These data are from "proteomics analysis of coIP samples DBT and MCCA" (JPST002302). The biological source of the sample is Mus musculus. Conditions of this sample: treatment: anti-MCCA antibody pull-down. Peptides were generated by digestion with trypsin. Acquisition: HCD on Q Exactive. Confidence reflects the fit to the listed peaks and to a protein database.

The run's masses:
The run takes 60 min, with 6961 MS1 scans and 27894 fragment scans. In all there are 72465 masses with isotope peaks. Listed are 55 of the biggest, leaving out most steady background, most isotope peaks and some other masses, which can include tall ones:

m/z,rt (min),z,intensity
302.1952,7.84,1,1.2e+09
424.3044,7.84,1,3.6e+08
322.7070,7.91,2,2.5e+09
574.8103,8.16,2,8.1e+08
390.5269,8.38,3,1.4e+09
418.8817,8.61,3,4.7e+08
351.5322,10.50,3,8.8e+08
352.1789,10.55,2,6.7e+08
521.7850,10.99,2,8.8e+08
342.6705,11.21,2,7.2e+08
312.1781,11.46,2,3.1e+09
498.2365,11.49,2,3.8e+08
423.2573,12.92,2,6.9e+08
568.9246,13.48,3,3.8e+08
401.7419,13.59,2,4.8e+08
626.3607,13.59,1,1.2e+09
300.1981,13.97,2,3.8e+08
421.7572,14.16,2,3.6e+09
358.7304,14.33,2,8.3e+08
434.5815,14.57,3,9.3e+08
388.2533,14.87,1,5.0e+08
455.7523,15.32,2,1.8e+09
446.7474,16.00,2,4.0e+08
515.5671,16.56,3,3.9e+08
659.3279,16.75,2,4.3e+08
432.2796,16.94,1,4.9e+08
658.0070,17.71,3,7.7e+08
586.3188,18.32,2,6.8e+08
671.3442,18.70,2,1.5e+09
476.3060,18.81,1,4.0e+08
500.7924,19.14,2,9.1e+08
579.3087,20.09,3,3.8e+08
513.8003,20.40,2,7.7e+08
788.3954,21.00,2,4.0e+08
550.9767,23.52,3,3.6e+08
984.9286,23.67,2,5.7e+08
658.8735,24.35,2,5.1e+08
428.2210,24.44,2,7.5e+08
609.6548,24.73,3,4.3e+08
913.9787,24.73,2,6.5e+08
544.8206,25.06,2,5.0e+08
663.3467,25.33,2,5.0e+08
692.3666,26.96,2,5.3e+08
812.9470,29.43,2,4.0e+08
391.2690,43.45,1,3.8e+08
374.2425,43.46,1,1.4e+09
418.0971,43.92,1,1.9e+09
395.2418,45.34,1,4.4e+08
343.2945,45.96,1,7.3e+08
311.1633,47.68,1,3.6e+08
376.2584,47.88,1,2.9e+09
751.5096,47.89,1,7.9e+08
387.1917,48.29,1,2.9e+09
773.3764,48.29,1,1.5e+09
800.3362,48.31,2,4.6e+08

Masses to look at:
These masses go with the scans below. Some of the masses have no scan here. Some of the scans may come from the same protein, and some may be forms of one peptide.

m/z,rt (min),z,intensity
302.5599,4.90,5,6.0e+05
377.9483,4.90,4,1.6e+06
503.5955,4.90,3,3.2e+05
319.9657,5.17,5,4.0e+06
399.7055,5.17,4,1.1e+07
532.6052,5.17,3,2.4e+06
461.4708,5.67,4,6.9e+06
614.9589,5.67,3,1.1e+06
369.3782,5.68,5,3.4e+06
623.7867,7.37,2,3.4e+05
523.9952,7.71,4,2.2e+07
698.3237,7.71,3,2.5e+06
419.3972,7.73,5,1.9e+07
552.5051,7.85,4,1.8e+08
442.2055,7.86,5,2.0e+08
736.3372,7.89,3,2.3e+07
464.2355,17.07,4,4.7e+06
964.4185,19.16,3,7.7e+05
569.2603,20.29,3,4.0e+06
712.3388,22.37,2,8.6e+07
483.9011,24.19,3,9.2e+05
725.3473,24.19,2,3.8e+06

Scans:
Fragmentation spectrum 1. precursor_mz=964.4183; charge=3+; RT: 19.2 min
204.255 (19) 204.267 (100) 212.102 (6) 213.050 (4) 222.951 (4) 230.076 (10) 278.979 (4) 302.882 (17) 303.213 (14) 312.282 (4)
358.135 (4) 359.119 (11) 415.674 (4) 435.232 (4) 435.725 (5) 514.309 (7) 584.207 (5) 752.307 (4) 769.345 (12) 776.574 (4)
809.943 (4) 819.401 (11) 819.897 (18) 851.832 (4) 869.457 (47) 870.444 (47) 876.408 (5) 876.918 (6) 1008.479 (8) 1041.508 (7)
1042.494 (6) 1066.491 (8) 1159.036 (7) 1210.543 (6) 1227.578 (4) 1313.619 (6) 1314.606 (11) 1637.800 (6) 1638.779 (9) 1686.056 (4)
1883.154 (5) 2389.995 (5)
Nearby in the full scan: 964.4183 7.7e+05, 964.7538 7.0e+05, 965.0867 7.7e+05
Peptide call: NDQDTWDYTNPNLSGQGDPGSN[Deamidated]PNKR [20%]; else NDQDTWDYTNPNLSGQ[Deamidated]GDPGSNPNKR [10%]; else NDQDTWDYTNPNLSGQGDPGSNPN[Deamidated]KR [5%]
From: Heterogeneous nuclear ribonucleoprotein L (Hnrnpl, Q8R081), if the peptide is right
Labelled peaks, taking the likeliest candidate:
213.050	b2-NH3
230.076	b2
303.213	y2
358.135	b3
359.119	internal DQD
435.725	y8(2+)
514.309	y4
819.897	y16(2+)
870.444	y8
876.918	y17(2+)
1042.494	y10
1066.491	y20(2+)
1210.543	y12-NH3
1227.578	y12
1314.606	y13
1638.779	y16

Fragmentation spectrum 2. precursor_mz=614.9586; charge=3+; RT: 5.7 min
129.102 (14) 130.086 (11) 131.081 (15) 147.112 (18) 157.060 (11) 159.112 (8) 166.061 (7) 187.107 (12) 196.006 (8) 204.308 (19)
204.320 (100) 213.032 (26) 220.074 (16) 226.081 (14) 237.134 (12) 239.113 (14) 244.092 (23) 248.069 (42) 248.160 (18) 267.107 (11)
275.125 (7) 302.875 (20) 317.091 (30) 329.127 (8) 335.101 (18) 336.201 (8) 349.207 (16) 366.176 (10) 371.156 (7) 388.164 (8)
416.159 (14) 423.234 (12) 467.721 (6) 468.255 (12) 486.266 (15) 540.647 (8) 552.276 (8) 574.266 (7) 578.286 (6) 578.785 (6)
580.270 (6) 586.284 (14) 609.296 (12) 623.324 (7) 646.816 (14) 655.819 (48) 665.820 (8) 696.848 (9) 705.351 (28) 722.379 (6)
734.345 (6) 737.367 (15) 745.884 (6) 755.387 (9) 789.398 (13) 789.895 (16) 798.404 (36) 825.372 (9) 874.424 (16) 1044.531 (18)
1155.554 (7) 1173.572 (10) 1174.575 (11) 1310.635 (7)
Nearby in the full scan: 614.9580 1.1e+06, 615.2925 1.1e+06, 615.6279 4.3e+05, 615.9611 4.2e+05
Peptide call: SC[Carbamidomethyl]SVVHEGLHNHHTTK [99%]
From: Immunoglobulin heavy constant gamma 2A (Ighg2a, P01865) (or a close relative)
Labelled peaks:
129.102	y1-H2O
130.086	y1-NH3
147.112	y1
159.112	internal SV-CO
187.107	internal SV
220.074	a2
237.134	internal VH
239.113	internal HT
248.069	b2
248.160	y2
267.107	internal HE
275.125	internal HH
317.091	b3-H2O
335.101	b3
336.201	internal VVH
349.207	y3
366.176	internal VHE
416.159	b4-H2O
423.234	internal SVVH
468.255	y4-H2O
486.266	y4
578.286	y10-H2O(2+)
578.785	y10-H2O(2+) 13C
623.324	y5
646.816	y11-H2O(2+)
655.819	y11(2+)
705.351	y12(2+)
737.367	y6
745.884	y13-H2O(2+)
789.398	y14-H2O(2+)
789.895	y14-NH3(2+)
798.404	y14(2+)
874.424	y7
1044.531	y9
1155.554	y10-H2O
1173.572	y10
1174.575	y10 13C
1310.635	y11

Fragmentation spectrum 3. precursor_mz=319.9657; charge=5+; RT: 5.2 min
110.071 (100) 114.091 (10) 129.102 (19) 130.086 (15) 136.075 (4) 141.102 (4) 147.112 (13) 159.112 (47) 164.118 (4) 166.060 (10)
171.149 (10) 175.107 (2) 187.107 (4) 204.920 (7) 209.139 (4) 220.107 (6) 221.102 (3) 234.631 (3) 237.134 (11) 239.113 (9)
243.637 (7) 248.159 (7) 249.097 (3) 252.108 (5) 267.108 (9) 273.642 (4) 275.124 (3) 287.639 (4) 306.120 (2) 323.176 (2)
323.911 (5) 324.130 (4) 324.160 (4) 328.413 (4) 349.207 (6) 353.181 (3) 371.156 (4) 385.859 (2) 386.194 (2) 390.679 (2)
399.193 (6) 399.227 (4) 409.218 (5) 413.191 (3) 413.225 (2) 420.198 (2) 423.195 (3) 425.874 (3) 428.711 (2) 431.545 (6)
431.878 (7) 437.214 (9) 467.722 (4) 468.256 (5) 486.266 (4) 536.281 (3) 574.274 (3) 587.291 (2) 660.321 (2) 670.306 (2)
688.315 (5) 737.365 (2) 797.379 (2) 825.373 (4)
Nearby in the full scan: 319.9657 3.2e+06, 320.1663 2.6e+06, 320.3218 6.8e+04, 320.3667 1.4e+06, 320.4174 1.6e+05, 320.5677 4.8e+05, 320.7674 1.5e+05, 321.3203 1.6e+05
Relative to scan 2, this peptide measures about 247.06 Da lighter. Shared peaks include that scan's y1, y2, y3, y4 and y6.
Peptide call: SVVHEGLHNHHTTK [99%]
From: Immunoglobulin heavy constant gamma 2A (Ighg2a, P01865) (or a close relative)
Labelled peaks:
110.071	Imm-H
129.102	y1-H2O
130.086	y1-NH3
147.112	y1
159.112	a2
175.107	y3(2+)
187.107	b2
209.139	internal VH-CO
221.102	internal HT-H2O
234.631	y4-H2O(2+)
237.134	internal VH
239.113	internal HT
243.637	y4(2+)
248.159	y2
249.097	internal HE-H2O
252.108	internal HN
267.108	internal HE
275.124	internal HH
306.120	internal HEG-H2O
324.130	internal HEG
349.207	y3
423.195	internal VHEG
428.711	y7-H2O(2+)
437.214	internal HEGL
468.256	y4-H2O
486.266	y4
587.291	y10(2+)
737.365	y6

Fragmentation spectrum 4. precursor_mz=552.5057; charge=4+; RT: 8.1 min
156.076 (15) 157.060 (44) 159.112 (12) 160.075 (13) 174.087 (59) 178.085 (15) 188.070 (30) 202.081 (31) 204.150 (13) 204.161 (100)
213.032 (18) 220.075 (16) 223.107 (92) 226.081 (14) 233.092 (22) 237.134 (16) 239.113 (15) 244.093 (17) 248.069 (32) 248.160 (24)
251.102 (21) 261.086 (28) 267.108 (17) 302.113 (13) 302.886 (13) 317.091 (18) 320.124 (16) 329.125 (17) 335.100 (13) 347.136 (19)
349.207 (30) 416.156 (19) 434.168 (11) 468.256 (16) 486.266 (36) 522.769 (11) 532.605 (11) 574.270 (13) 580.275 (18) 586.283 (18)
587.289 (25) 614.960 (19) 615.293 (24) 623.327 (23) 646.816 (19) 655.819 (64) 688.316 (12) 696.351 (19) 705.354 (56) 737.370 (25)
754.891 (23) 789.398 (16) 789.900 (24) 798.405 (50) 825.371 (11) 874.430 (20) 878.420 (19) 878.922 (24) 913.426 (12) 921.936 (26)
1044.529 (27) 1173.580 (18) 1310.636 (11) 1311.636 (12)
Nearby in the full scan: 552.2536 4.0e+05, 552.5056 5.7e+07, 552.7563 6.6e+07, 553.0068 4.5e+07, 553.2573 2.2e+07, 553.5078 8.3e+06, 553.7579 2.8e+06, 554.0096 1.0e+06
Compared with scan 2, this peptide measures about 364.14 Da heavier. Shared peaks include that scan's y6, y7, y9, y10, y11, y11(2+), y12(2+) and y14(2+).
Peptide call: NSYSC[Carbamidomethyl]SVVHEGLHNHHTTK [99%]
From: Immunoglobulin heavy constant gamma 2A (Ighg2a, P01865) (or a close relative)
Labelled peaks:
174.087	a2
202.081	b2
220.075	internal SC[Carbamidomethyl]-CO
223.107	internal SY-CO
233.092	internal SY-H2O
237.134	internal VH
239.113	internal HT
248.069	internal SC[Carbamidomethyl]
248.160	y2
251.102	internal SY
267.108	internal HE
317.091	internal SC[Carbamidomethyl]S-H2O
335.100	internal SC[Carbamidomethyl]S
347.136	b3-H2O
349.207	y3
434.168	b4-H2O
468.256	y4-H2O
486.266	y4
522.769	y9(2+)
532.605	y14(3+)
587.289	y10(2+)
614.960	y16(3+)
615.293	y16(3+) 13C
623.327	y5
646.816	y11-H2O(2+)
655.819	y11(2+)
696.351	y12-H2O(2+)
705.354	y12(2+)
737.370	y6
754.891	y13(2+)
789.398	y14-H2O(2+)
789.900	y14-H2O(2+) 13C
798.405	y14(2+)
874.430	y7
878.420	y15(2+)
878.922	y15(2+) 13C
913.426	y16-NH3(2+)
921.936	y16(2+)
1044.529	y9
1173.580	y10
1310.636	y11
1311.636	y11 13C

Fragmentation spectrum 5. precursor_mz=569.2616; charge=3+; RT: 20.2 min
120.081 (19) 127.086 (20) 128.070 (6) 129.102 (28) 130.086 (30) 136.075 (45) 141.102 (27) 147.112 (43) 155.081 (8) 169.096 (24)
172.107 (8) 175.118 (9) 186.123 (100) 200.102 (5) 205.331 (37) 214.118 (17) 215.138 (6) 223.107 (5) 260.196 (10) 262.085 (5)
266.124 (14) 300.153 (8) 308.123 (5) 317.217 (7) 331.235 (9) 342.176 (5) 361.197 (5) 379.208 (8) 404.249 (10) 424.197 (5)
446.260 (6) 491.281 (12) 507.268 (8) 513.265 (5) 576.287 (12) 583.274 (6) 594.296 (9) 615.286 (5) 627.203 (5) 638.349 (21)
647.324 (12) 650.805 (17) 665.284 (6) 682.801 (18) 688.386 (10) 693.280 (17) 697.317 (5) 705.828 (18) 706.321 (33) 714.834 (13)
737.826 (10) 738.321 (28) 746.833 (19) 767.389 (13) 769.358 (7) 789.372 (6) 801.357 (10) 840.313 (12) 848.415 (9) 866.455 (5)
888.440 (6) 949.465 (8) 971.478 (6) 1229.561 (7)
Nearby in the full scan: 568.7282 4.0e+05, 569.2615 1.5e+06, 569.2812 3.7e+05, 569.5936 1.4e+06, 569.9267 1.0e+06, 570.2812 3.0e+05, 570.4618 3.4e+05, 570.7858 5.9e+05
Peptide call: NVQAEEM[Oxidation]VEFSSGLK with a sodium ion in place of a proton (+21.982 Da); the site is not settled [90%]
From: ATP synthase F(1) complex subunit alpha, mitochondrial (Atp5f1a, Q03265)
Labelled peaks:
120.081	Imm-F
129.102	y1-H2O
130.086	y1-NH3
147.112	y1
172.107	internal QA-CO
186.123	a2
200.102	internal QA
214.118	b2
260.196	y2
317.217	y3
342.176	b3
404.249	y4
491.281	y5
638.349	y6
650.805	y12-CH4SO(2+)
665.284	a6
682.801	y12(2+)
693.280	b6
714.834	y13-CH4SO(2+)
737.826	y13-H2O(2+)
738.321	y13-NH3(2+)
746.833	y13(2+)
767.389	y7
840.313	b7
866.455	y8
1229.561	y11-CH4SO

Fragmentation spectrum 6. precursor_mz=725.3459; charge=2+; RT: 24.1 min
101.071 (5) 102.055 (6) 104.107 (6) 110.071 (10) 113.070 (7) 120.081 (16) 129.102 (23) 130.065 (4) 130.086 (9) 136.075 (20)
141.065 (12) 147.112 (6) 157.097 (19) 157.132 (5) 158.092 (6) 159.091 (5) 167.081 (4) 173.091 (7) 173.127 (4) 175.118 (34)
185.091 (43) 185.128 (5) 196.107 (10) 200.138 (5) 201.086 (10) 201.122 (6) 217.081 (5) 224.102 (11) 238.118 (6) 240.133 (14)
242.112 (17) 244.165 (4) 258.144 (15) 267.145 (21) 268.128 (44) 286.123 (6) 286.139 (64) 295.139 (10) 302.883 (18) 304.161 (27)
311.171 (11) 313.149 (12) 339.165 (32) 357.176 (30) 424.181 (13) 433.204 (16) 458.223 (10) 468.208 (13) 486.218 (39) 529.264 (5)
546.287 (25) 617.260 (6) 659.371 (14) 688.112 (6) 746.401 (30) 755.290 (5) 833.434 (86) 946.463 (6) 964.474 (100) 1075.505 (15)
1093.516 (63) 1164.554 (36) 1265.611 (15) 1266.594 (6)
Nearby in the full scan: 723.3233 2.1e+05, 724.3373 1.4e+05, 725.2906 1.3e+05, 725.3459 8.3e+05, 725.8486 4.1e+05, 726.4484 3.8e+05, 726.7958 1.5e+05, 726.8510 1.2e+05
Peptide call: [Delta:H(2)C(2)]-TGTAEMSSILEER [90%]
From: ATP synthase F(1) complex subunit alpha, mitochondrial (Atp5f1a, Q03265)
Labelled peaks:
102.055	Imm-E
157.097	a2
158.092	y1-NH3
167.081	b2-H2O
173.091	internal TA
173.127	internal SI-CO
175.118	y1
185.091	b2
201.086	internal AE
201.122	internal SI
258.144	a3
268.128	b3-H2O
286.139	b3
304.161	y2
339.165	b4-H2O
357.176	b4
433.204	y3
458.223	a5
468.208	b5-H2O
486.218	b5
529.264	y4-NH3
546.287	y4
617.260	b6
659.371	y5
746.401	y6
833.434	y7
946.463	y8-H2O
964.474	y8
1075.505	y9-H2O
1093.516	y9
1164.554	y10
1265.611	y11

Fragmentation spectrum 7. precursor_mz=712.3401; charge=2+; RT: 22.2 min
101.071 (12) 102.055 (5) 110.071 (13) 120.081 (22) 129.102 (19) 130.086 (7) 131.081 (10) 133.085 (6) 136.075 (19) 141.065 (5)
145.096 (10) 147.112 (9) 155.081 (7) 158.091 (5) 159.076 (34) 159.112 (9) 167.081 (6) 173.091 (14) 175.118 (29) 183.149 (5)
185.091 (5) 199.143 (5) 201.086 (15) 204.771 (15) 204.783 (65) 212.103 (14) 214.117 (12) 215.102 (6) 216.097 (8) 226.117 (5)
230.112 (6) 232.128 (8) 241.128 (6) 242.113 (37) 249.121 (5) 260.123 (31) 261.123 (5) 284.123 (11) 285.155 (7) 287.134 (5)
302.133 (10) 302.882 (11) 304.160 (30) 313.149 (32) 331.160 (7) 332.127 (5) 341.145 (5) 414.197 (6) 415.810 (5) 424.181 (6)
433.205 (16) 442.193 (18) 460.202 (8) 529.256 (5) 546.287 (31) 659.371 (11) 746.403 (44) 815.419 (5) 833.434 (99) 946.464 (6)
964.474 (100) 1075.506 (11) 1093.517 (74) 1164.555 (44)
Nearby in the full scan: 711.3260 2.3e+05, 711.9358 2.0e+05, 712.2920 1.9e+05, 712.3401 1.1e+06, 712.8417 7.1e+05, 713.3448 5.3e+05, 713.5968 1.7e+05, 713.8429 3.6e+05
Against scan 6, this peptide measures about 26.01 Da lighter. The peaks in common include that scan's y3, y4, y5, y6, y7, y8, y9 and y10. Moved by the same mass: scan 6's b2 to 159.076, b3 to 260.123, b4 to 331.160, b5 to 460.202.
Peptide call: TGTAEMSSILEER [99%]
From: ATP synthase F(1) complex subunit alpha, mitochondrial (Atp5f1a, Q03265)
Labelled peaks:
102.055	Imm-E
131.081	a2
141.065	b2-H2O
145.096	internal TA-CO
155.081	internal TA-H2O
158.091	y1-NH3
159.076	b2
173.091	internal TA
175.118	y1
201.086	internal AE
212.103	internal GTA-H2O
230.112	internal GTA
232.128	a3
242.113	b3-H2O
260.123	b3
284.123	internal TAE-H2O
287.134	y2-NH3
302.133	internal TAE
304.160	y2
313.149	b4-H2O
331.160	b4
332.127	internal AEM
433.205	y3
442.193	b5-H2O
460.202	b5
529.256	y4-NH3
546.287	y4
659.371	y5
746.403	y6
815.419	y7-H2O
833.434	y7
946.464	y8-H2O
964.474	y8
1075.506	y9-H2O
1093.517	y9
1164.555	y10

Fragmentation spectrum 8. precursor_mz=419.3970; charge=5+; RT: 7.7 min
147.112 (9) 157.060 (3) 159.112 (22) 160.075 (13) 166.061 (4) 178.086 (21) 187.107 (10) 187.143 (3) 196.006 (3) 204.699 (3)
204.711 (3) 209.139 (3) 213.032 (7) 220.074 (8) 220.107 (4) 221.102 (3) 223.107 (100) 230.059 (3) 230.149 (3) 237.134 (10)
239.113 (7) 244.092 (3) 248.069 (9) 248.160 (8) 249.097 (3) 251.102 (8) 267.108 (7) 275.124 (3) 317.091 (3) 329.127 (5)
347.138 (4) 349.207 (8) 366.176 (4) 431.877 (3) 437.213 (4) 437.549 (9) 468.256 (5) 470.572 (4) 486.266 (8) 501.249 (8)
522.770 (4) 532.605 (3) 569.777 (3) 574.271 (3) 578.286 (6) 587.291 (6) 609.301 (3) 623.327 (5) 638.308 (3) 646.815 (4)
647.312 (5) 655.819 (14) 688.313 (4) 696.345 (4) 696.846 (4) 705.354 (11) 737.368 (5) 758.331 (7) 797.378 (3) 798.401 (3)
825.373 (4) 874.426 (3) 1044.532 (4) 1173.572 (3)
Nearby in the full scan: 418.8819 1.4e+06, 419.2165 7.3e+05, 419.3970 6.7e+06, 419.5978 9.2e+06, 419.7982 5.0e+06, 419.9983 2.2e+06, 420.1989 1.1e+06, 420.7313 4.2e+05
Against scan 4, the neutral mass is about 114.05 Da lighter. The peaks in common include scan 4's y9, y9(2+), y10, y10(2+), y11(2+), y12(2+), y14(2+) and y14(3+).
Peptide call: SYSC[Carbamidomethyl]SVVHEGLHNHHTTK [99%]
From: Immunoglobulin heavy constant gamma 2A (Ighg2a, P01865) (or a close relative)
Labelled peaks:
147.112	y1
159.112	internal SV-CO
187.107	internal SV
209.139	internal VH-CO
220.074	internal SC[Carbamidomethyl]-CO
221.102	internal HT-H2O
223.107	a2
230.059	internal SC[Carbamidomethyl]-H2O
230.149	y2-H2O
237.134	internal VH
239.113	internal HT
248.069	internal SC[Carbamidomethyl]
248.160	y2
249.097	internal HE-H2O
251.102	b2
267.108	internal HE
275.124	internal HH
329.127	internal C[Carbamidomethyl]SV-H2O
347.138	internal C[Carbamidomethyl]SV
349.207	y3
366.176	internal VHE
437.213	internal HEGL
437.549	y11(3+)
468.256	y4-H2O
470.572	y12(3+)
486.266	y4
522.770	y9(2+)
532.605	y14(3+)
578.286	y10-H2O(2+)
587.291	y10(2+)
623.327	y5
646.815	y11-H2O(2+)
647.312	y11-NH3(2+)
655.819	y11(2+)
696.345	y12-H2O(2+)
696.846	y12-NH3(2+)
705.354	y12(2+)
737.368	y6
798.401	y14(2+)
874.426	y7
1044.532	y9
1173.572	y10

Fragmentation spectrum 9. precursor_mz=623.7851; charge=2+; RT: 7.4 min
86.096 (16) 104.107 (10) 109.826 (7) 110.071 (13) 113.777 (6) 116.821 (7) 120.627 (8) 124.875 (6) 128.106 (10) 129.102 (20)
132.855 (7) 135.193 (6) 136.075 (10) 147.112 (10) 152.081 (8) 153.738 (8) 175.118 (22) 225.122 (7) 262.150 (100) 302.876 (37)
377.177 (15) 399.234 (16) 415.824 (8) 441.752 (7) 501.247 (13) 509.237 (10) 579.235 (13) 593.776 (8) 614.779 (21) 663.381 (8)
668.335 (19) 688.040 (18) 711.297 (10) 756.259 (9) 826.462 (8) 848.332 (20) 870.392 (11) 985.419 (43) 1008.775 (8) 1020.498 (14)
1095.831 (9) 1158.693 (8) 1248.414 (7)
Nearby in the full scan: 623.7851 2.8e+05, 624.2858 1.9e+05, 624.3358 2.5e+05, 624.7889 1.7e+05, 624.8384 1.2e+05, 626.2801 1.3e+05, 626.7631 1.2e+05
Peptide call: [Acetyl]-ISRPGDSDDSR [80%]
From: Heterogeneous nuclear ribonucleoprotein L (Hnrnpl, Q8R081), if the peptide is right
Labelled peaks:
86.096	Imm-L/I
128.106	a1
175.118	y1
225.122	b2-H2O
262.150	y2
377.177	y3
399.234	b3
579.235	y5
614.779	prec-H2O(2+)
668.335	b6
848.332	y8
870.392	b8
985.419	b9

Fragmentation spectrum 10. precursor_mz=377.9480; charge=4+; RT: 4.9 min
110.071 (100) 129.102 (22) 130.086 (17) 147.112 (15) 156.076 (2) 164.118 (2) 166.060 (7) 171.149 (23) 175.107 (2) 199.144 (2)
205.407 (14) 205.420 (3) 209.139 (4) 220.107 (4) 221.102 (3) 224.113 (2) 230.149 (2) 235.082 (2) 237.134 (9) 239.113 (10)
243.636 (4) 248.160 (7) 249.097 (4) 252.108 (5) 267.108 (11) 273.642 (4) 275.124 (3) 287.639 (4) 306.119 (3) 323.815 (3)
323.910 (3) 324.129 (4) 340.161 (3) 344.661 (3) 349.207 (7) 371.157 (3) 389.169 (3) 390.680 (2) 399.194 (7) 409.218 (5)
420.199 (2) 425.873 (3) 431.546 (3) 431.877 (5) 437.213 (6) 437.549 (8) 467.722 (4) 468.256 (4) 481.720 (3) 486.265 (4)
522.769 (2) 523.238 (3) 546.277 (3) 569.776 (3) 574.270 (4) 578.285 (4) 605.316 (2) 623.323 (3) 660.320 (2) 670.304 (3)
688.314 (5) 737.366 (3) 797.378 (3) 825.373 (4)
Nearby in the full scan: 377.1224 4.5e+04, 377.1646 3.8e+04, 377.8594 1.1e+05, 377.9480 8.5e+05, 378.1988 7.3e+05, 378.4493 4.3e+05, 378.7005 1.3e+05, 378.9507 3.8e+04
Relative to scan 3, the neutral mass is about 87.03 Da lighter. The peaks in common include scan 3's y1, y2, y3, y3(2+), y4, y4(2+) and y6.
Peptide call: VVHEGLHNHHTTK [99%]
From: Immunoglobulin heavy constant gamma 2A (Ighg2a, P01865) (or a close relative)
Labelled peaks:
110.071	Imm-H
129.102	y1-H2O
130.086	y1-NH3
147.112	y1
171.149	a2
175.107	y3(2+)
199.144	b2
209.139	internal VH-CO
221.102	internal HT-H2O
224.113	internal HN-CO
230.149	y2-H2O
237.134	internal VH
239.113	internal HT
243.636	y4(2+)
248.160	y2
249.097	internal HE-H2O
252.108	internal HN
267.108	internal HE
275.124	internal HH
306.119	internal HEG-H2O
324.129	internal HEG
340.161	internal HTT
349.207	y3
389.169	internal HNH
437.213	internal HEGL
437.549	y11(3+)
468.256	y4-H2O
486.265	y4
522.769	y9(2+)
578.285	y10-H2O(2+)
605.316	y5-H2O
623.323	y5
737.366	y6

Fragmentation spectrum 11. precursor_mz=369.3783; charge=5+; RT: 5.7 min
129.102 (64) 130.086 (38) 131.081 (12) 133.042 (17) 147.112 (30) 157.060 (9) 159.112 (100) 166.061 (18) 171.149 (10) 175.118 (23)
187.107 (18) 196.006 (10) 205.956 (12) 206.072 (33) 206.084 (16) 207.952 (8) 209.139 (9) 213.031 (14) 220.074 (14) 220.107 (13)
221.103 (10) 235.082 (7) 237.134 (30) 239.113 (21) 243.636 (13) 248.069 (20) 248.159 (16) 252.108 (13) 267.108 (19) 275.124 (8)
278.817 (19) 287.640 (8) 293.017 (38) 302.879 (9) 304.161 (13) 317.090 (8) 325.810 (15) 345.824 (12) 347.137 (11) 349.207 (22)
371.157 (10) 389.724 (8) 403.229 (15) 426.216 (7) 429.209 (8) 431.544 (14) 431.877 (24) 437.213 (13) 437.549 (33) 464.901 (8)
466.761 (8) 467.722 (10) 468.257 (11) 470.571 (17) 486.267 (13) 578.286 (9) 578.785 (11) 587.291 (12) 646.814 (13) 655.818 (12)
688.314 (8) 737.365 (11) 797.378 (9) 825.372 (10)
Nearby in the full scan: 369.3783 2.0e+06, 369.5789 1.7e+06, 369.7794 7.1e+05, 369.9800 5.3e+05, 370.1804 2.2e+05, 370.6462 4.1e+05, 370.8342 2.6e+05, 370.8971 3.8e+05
The same neutral mass as scan 2, in a different charge state and at about the same time. The peaks in common include scan 2's b2, y1, y2, y3, y4, y6 and y11(2+).
Peptide call: SC[Carbamidomethyl]SVVHEGLHNHHTTK [99%]
From: Immunoglobulin heavy constant gamma 2A (Ighg2a, P01865) (or a close relative)
Labelled peaks:
129.102	y1-H2O
130.086	y1-NH3
133.042	Imm-C(cam)
147.112	y1
220.074	a2
243.636	y4(2+)
248.069	b2
248.159	y2
317.090	b3-H2O
347.137	internal C[Carbamidomethyl]SV
349.207	y3
437.213	internal HEGL
437.549	y11(3+)
468.257	y4-H2O
470.571	y12(3+)
486.267	y4
578.286	y10-H2O(2+)
578.785	y10-H2O(2+) 13C
587.291	y10(2+)
646.814	y11-H2O(2+)
655.818	y11(2+)
737.365	y6

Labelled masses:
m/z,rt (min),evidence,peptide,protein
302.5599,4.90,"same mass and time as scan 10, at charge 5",VVHEGLHNHHTTK,Ighg2a (or a close relative)
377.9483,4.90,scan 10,VVHEGLHNHHTTK,Ighg2a (or a close relative)
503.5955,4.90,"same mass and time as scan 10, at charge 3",VVHEGLHNHHTTK,Ighg2a (or a close relative)
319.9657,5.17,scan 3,SVVHEGLHNHHTTK,Ighg2a (or a close relative)
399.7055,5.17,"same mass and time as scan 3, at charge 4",SVVHEGLHNHHTTK,Ighg2a (or a close relative)
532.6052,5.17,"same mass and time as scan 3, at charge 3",SVVHEGLHNHHTTK,Ighg2a (or a close relative)
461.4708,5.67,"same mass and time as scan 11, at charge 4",SC[Carbamidomethyl]SVVHEGLHNHHTTK,Ighg2a (or a close relative)
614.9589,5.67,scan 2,SC[Carbamidomethyl]SVVHEGLHNHHTTK,Ighg2a (or a close relative)
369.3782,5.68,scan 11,SC[Carbamidomethyl]SVVHEGLHNHHTTK,Ighg2a (or a close relative)
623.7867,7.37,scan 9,[Acetyl]-ISRPGDSDDSR (uncertain),"Hnrnpl, if the peptide is right"
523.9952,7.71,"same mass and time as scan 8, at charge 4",SYSC[Carbamidomethyl]SVVHEGLHNHHTTK,Ighg2a (or a close relative)
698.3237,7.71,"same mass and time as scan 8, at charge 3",SYSC[Carbamidomethyl]SVVHEGLHNHHTTK,Ighg2a (or a close relative)
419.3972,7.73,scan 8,SYSC[Carbamidomethyl]SVVHEGLHNHHTTK,Ighg2a (or a close relative)
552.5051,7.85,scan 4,NSYSC[Carbamidomethyl]SVVHEGLHNHHTTK,Ighg2a (or a close relative)
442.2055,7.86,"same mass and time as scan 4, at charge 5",NSYSC[Carbamidomethyl]SVVHEGLHNHHTTK,Ighg2a (or a close relative)
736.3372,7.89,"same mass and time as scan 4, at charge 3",NSYSC[Carbamidomethyl]SVVHEGLHNHHTTK,Ighg2a (or a close relative)
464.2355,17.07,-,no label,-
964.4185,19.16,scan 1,NDQDTWDYTNPNLSGQGDPGSN[Deamidated]PNKR (only a guess),"Hnrnpl, if the peptide is right"
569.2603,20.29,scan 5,"NVQAEEM[Oxidation]VEFSSGLK plus a sodium ion in place of a proton (+21.982 Da), site not determined",Atp5f1a
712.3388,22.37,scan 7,TGTAEMSSILEER,Atp5f1a
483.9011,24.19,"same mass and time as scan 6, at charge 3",[Delta:H(2)C(2)]-TGTAEMSSILEER,Atp5f1a
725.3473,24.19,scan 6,[Delta:H(2)C(2)]-TGTAEMSSILEER,Atp5f1a

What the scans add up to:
- Scans 2, 3, 4, 8, 10 and 11: 5 peptides of Immunoglobulin heavy constant gamma 2A (Ighg2a, P01865). These scans cover residues 303-321 of its 398 residues. Each could also come from a close relative.
- Scans 5, 6 and 7: 2 peptides of ATP synthase F(1) complex subunit alpha, mitochondrial (Atp5f1a, Q03265). These scans cover residues 46-58 and 89-103 of its 553 residues.